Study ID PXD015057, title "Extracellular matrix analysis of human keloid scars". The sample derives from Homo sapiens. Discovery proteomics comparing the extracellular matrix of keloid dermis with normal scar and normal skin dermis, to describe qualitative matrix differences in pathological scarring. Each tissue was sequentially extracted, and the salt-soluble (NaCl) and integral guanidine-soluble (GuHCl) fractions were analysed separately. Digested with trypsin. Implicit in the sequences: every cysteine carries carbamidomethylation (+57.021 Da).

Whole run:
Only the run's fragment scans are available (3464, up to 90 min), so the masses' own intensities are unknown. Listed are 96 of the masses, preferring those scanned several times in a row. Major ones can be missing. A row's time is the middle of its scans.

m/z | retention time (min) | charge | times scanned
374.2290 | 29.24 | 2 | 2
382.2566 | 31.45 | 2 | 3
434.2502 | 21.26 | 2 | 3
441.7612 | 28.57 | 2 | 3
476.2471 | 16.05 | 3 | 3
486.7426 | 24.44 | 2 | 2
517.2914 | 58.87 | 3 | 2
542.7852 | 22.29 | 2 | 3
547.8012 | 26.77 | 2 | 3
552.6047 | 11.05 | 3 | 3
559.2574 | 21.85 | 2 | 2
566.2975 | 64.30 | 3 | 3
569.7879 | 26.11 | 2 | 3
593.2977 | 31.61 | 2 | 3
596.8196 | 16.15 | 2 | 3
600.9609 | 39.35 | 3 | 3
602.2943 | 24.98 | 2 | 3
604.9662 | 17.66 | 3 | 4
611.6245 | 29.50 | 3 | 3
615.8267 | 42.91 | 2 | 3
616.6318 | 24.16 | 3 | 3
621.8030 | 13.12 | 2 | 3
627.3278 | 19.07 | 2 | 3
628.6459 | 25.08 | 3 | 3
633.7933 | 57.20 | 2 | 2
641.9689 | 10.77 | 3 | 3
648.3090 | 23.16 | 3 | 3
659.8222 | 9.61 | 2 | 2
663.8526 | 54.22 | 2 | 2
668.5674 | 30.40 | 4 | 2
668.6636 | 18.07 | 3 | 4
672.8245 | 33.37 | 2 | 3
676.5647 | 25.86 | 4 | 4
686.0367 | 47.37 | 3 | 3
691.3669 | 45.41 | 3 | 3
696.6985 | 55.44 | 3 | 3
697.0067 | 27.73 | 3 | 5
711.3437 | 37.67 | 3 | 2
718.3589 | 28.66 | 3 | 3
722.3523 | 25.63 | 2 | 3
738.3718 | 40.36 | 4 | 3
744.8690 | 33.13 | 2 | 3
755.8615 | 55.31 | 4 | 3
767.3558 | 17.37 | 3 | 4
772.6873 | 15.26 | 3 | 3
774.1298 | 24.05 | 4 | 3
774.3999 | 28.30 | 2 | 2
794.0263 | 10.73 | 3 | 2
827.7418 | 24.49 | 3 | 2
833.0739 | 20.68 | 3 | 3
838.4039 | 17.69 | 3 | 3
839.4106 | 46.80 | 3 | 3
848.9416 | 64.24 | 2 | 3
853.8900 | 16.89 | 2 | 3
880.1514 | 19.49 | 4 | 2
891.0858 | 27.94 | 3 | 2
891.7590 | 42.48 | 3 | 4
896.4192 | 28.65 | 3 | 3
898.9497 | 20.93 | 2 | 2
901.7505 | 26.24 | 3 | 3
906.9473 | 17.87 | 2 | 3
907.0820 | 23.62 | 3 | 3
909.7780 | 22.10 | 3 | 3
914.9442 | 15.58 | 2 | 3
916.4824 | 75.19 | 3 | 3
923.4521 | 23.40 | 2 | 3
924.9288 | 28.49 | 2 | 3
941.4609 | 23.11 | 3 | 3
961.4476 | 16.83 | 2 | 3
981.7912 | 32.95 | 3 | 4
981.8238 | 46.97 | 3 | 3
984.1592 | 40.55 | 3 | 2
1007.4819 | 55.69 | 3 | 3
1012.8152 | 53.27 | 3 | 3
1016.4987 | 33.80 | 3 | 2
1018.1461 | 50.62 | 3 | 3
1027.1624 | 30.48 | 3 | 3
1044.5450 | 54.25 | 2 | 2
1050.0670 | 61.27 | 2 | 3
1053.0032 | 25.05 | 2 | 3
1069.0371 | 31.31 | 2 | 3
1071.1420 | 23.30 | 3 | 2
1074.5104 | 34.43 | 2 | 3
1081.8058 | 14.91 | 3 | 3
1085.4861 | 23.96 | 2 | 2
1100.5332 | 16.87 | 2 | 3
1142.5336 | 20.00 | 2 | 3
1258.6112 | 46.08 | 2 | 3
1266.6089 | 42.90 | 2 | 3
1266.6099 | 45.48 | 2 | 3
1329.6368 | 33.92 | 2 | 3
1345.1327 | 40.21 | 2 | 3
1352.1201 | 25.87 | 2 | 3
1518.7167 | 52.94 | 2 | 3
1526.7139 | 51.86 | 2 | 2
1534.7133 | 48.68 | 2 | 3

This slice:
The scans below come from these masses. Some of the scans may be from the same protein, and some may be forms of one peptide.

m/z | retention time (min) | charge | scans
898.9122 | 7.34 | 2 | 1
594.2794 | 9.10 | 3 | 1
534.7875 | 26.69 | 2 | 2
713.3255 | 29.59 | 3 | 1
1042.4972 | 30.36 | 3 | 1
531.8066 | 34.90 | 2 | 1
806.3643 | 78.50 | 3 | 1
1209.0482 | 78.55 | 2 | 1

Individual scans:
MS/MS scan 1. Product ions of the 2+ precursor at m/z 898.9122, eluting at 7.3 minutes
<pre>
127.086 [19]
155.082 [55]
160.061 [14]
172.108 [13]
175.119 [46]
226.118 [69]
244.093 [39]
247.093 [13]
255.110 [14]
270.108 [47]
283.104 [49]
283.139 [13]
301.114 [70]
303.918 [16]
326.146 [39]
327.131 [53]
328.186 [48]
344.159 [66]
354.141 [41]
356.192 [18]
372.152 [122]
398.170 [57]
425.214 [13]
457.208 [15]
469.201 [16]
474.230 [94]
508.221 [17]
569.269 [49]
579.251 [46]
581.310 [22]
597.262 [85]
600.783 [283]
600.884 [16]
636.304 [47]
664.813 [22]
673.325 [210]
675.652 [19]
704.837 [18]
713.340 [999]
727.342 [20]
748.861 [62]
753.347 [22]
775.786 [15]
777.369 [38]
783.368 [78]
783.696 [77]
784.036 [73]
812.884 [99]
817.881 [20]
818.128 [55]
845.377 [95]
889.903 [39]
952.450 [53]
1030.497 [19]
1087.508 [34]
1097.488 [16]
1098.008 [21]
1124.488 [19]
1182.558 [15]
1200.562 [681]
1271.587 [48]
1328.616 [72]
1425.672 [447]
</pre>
Sequence: GDAGAPGAP(+15.99)GGKGDAGAP(+15.99)GER (likely)
Labelled peaks:
175.119,y1
474.230,y4
673.325,y7
845.377,y9
1030.497,y11
1087.508,y12
1200.562,y13
600.783,y13++
1271.587,y14
636.304,y14++
1328.616,y15
664.813,y15++
1425.672,y16
713.340,y16++
748.861,y17++
777.369,y18++
812.884,y19++
244.093,b3
301.114,b4
372.152,b5
469.201,b6
597.262,b8
952.450,b12
1124.488,b14
344.159,y3-NH3
457.208,y4-NH3
1182.558,y13-H2O
283.104,b4-H2O
354.141,b5-H2O
508.221,b7-H2O
579.251,b8-H2O
569.269,a8
889.903,precursor-H2O++
127.086,int PG-CO
155.082,int PG
226.118,int GAP
283.139,int GAPG
356.192,int P(+15.99)GGK

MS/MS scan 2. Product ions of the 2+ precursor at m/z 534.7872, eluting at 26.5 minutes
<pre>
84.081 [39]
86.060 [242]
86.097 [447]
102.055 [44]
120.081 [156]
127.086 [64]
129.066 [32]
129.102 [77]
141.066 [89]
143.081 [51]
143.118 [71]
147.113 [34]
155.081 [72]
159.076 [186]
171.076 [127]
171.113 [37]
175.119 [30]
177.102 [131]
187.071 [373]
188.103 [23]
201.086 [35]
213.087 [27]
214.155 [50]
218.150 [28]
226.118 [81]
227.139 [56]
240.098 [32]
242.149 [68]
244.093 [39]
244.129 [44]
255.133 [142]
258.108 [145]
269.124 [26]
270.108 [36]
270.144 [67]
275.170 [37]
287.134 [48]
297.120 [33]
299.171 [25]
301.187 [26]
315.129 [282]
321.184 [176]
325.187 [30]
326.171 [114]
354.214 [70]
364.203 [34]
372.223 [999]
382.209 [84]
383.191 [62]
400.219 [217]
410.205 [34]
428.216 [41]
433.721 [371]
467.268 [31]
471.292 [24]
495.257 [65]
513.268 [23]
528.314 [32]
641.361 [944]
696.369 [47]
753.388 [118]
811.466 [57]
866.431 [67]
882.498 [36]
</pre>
Sequence: GEAGIP(+15.99)GVPGAK (probable)
Labelled peaks:
147.113,y1
218.150,y2
275.170,y3
372.223,y4
471.292,y5
528.314,y6
641.361,y7
321.184,y7++
811.466,y9
882.498,y10
187.071,b2
258.108,b3
315.129,b4
428.216,b5
129.102,y1-H2O
354.214,y4-H2O
240.098,b3-H2O
297.120,b4-H2O
410.205,b5-H2O
159.076,a2
287.134,a4
400.219,a5
127.086,int PG-CO
129.066,int AG
143.081,int P(+15.99)G-CO
143.118,int GI-CO
155.081,int PG
171.076,int P(+15.99)G
171.113,int GI
201.086,int EA
226.118,int PGA
227.139,int IP(+15.99)
242.149,int AGI
270.144,int P(+15.99)GV
325.187,int VPGA
495.257,int P(+15.99)GVPGA
84.081,imm K-NH3
86.097,imm L/I
102.055,imm E

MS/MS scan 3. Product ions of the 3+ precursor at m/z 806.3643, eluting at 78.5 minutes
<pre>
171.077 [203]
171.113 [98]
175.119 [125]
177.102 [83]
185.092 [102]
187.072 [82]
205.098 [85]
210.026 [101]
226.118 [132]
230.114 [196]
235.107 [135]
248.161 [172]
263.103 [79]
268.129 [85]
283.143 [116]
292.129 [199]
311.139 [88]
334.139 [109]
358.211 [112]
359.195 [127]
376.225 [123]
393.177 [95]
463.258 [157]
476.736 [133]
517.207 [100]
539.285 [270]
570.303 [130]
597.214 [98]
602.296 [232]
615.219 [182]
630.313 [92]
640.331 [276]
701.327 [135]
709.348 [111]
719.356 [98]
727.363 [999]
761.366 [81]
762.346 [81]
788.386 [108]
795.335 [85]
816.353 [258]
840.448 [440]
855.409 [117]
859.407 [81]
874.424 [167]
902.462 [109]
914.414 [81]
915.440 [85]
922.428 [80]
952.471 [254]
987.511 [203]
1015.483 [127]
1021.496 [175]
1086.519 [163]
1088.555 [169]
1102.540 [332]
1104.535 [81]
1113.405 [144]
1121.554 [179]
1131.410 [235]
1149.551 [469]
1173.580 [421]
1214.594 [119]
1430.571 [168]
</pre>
Sequence: FGSYCPTTCGIADFLSTYQTK (confident)
Labelled peaks:
248.161,y2
539.285,y4
640.331,y5
727.363,y6
840.448,y7
987.511,y8
1102.540,y9
1173.580,y10
205.098,b2
292.129,b3
615.219,b5
1430.571,b13
358.211,y3-H2O
359.195,y3-NH3
709.348,y6-H2O
597.214,b5-H2O
1113.405,b10-H2O
177.102,a2
171.113,int GI
187.072,int AD
230.114,int QT
235.107,int DF-CO
263.103,int DF
334.139,int ADF
393.177,int TYQ
517.207,int PTTCG

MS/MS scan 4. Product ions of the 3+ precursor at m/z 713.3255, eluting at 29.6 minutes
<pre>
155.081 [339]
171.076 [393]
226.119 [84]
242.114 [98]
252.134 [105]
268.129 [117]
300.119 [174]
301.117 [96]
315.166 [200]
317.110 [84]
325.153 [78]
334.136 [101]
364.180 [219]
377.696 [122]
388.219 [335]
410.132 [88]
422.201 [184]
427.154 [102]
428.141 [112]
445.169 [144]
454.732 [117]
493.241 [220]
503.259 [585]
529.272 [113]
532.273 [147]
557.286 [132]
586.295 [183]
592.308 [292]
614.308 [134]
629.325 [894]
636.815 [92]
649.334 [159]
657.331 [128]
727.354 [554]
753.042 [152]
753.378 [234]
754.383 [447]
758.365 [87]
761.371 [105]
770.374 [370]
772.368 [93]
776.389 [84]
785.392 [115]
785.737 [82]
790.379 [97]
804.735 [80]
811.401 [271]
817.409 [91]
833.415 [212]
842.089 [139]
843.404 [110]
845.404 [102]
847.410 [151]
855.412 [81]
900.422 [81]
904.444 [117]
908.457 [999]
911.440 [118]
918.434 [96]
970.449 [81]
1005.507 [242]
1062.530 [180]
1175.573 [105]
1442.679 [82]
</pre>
Sequence: GSDGQPGPP(+15.99)GPP(+15.99)GTAGFPGSP(+15.99)GAK (unlikely)
Labelled peaks:
388.219,y4
532.273,y6
629.325,y7
315.166,y7++
776.389,y8
833.415,y9
904.444,y10
1005.507,y11
503.259,y11++
1062.530,y12
1175.573,y13
636.815,y14++
1442.679,y16
770.374,y17++
847.410,y19++
911.440,y20++
317.110,b4
445.169,b5
761.371,y17-H2O++
790.379,y18-NH3++
427.154,b5-H2O
428.141,b5-NH3
242.114,int PGS
252.134,int PGP
268.129,int GPP(+15.99)
325.153,int GPP(+15.99)G
422.201,int PGPP(+15.99)G

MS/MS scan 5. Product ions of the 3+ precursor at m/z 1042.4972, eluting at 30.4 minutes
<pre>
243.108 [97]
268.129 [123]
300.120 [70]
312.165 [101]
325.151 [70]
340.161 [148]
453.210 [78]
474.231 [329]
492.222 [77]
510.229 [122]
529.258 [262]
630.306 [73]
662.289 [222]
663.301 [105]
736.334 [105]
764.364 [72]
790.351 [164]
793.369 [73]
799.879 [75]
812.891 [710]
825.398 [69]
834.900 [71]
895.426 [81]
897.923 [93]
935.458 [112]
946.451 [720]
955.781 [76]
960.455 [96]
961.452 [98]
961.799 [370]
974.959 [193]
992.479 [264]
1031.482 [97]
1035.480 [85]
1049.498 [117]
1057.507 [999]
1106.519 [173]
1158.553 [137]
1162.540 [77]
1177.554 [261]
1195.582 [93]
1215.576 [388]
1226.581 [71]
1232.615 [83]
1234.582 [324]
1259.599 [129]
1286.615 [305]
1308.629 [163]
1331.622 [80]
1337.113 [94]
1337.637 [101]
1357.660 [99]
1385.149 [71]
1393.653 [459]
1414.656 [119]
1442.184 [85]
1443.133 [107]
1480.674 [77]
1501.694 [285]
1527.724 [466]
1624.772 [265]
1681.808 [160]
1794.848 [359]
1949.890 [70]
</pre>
Sequence: GGAGPP(+15.99)GPEGGKGAAGPP(+15.99)GPP(+15.99)GAAGTPGLQGMP(+15.99)GER (likely)
Labelled peaks:
474.231,y4
662.289,y6
790.351,y7
960.455,y9
1057.507,y10
529.258,y10++
1158.553,y11
1215.576,y12
1286.615,y13
1357.660,y14
1414.656,y15
1527.724,y16
764.364,y16++
1624.772,y17
812.891,y17++
1681.808,y18
1794.848,y19
897.923,y19++
946.451,y20++
974.959,y21++
1195.582,y27++
1308.629,y29++
1393.653,y31++
1442.184,y32++
243.108,b4
340.161,b5
453.210,b6
510.229,b7
736.334,b9
1035.480,b13
1106.519,b14
1177.554,b15
1234.582,b16
1331.622,b17
1501.694,b19
799.879,b20++
1385.149,y31-NH3++
492.222,b7-H2O
1949.890,b25-H2O
312.165,a5
268.129,int GPP(+15.99)
300.120,int P(+15.99)GE
325.151,int GPP(+15.99)G
961.452,y9 M+1

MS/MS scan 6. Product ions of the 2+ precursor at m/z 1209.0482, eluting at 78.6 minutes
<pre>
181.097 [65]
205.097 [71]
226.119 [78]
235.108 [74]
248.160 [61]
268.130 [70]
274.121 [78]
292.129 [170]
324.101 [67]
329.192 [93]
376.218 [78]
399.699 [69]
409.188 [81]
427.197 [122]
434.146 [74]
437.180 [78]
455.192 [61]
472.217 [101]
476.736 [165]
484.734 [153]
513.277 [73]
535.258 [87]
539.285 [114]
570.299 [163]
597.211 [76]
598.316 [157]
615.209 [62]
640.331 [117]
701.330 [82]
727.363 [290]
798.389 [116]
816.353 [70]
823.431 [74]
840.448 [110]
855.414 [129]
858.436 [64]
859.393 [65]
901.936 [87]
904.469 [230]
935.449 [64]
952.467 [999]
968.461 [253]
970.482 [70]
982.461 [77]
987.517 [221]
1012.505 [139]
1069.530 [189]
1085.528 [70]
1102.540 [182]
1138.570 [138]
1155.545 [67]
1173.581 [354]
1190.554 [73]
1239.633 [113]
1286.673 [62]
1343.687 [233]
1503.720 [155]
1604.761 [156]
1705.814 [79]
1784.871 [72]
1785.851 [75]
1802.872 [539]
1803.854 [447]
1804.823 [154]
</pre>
The same neutral mass as scan 3, at another charge and at about the same time. The peaks in common include scan 3's y2, y4, y5, y6, y7, y8, y9 and y10.
Sequence: FGSYCPTTCGIADFLSTYQTK (confident)
Labelled peaks:
248.160,y2
376.218,y3
539.285,y4
640.331,y5
727.363,y6
840.448,y7
987.517,y8
1102.540,y9
1173.581,y10
1286.673,y11
1343.687,y12
1503.720,y13
1604.761,y14
1705.814,y15
1802.872,y16
901.936,y16++
205.097,b2
292.129,b3
455.192,b4
823.431,y7-NH3
970.482,y8-NH3
1085.528,y9-NH3
1784.871,y16-H2O
1785.851,y16-NH3
274.121,b3-H2O
437.180,b4-H2O
597.211,b5-H2O
427.197,a4
324.101,int YC

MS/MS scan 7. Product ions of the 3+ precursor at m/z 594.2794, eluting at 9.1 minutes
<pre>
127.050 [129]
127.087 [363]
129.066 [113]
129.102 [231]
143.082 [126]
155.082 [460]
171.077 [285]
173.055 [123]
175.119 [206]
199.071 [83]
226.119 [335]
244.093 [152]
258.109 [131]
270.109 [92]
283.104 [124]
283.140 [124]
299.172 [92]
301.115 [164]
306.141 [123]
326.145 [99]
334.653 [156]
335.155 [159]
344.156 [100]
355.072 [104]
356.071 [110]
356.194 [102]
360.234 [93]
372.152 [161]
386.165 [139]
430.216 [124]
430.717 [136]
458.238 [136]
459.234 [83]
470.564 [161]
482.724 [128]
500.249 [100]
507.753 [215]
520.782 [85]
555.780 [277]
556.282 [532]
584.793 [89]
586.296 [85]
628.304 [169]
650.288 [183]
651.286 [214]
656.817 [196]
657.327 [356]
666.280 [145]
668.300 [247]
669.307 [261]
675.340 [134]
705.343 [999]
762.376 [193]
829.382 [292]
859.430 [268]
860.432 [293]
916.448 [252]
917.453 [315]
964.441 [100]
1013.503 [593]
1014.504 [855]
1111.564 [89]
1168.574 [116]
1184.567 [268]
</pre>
Sequence: GDAGAPGAP(+15.99)GGKGDAGAPGER (possible) / GDAGAP(+15.99)GAPGGKGDAGAPGER (unlikely)
Too few site-determining ions to place the modification firmly.
Labelled peaks, taking the likeliest candidate:
175.119,y1
458.238,y4
586.296,y6
657.327,y7
829.382,y9
1014.504,y11
507.753,y11++
1184.567,y13
628.304,y14++
656.817,y15++
705.343,y16++
173.055,b2
244.093,b3
301.115,b4
372.152,b5
344.156,y3-NH3
283.104,b4-H2O
226.119,int GAP
283.140,int GAPG
356.194,int P(+15.99)GGK

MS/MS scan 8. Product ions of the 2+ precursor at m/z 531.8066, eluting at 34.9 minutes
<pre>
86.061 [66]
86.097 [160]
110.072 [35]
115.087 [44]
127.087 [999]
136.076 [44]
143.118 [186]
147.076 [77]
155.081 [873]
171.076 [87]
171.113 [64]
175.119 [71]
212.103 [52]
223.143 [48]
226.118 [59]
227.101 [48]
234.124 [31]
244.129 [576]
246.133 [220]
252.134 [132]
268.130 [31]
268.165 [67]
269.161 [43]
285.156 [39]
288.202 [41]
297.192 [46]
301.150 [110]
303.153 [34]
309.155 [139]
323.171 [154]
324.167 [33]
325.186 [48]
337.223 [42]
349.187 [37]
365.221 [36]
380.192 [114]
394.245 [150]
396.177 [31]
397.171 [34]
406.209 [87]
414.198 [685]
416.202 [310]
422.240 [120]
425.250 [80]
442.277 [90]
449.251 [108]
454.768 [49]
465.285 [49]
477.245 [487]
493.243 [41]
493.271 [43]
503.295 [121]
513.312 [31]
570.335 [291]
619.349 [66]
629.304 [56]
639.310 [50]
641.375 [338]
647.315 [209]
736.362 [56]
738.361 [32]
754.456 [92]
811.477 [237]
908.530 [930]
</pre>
Sequence: GPPGLAGAPGLR (confident)
Labelled peaks:
175.119,y1
288.202,y2
442.277,y4
513.312,y5
570.335,y6
641.375,y7
754.456,y8
811.477,y9
908.530,y10
454.768,y10++
503.295,y11++
155.081,b2
252.134,b3
309.155,b4
422.240,b5
493.271,b6
425.250,y4-NH3
234.124,b3-H2O
127.087,a2
394.245,a5
465.285,a6
143.118,int GL-CO
171.113,int GL
226.118,int GAP
268.165,int PGL
365.221,int PPGL
86.097,imm L/I

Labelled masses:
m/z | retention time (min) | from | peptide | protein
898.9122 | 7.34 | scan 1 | GDAGAPGAP(+15.99)GGKGDAGAP(+15.99)GER (uncertain) | COL3A1, if the peptide is right
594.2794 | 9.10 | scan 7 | GDAGAPGAP(+15.99)GGKGDAGAPGER (only a guess) | COL3A1, if the peptide is right
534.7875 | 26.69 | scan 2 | GEAGIP(+15.99)GVPGAK | COL3A1
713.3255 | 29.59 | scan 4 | GSDGQPGPP(+15.99)GPP(+15.99)GTAGFPGSP(+15.99)GAK (only a guess) | COL3A1, if the peptide is right
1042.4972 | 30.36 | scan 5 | GGAGPP(+15.99)GPEGGKGAAGPP(+15.99)GPP(+15.99)GAAGTPGLQGMP(+15.99)GER (uncertain) | COL3A1, if the peptide is right
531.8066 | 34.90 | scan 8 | GPPGLAGAPGLR | COL3A1
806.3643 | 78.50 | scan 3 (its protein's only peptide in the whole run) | FGSYCPTTCGIADFLSTYQTK | FGG (rests on one peptide)
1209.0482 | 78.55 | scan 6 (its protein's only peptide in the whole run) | FGSYCPTTCGIADFLSTYQTK | FGG (rests on one peptide)

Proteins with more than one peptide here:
- Scans 2 and 8: 2 peptides of Collagen alpha-1(III) chain (COL3A1, P02461). These scans cover residues 450-461 and 684-695 of its 1466 residues. Scans 1, 4, 5 and 7 may belong here too.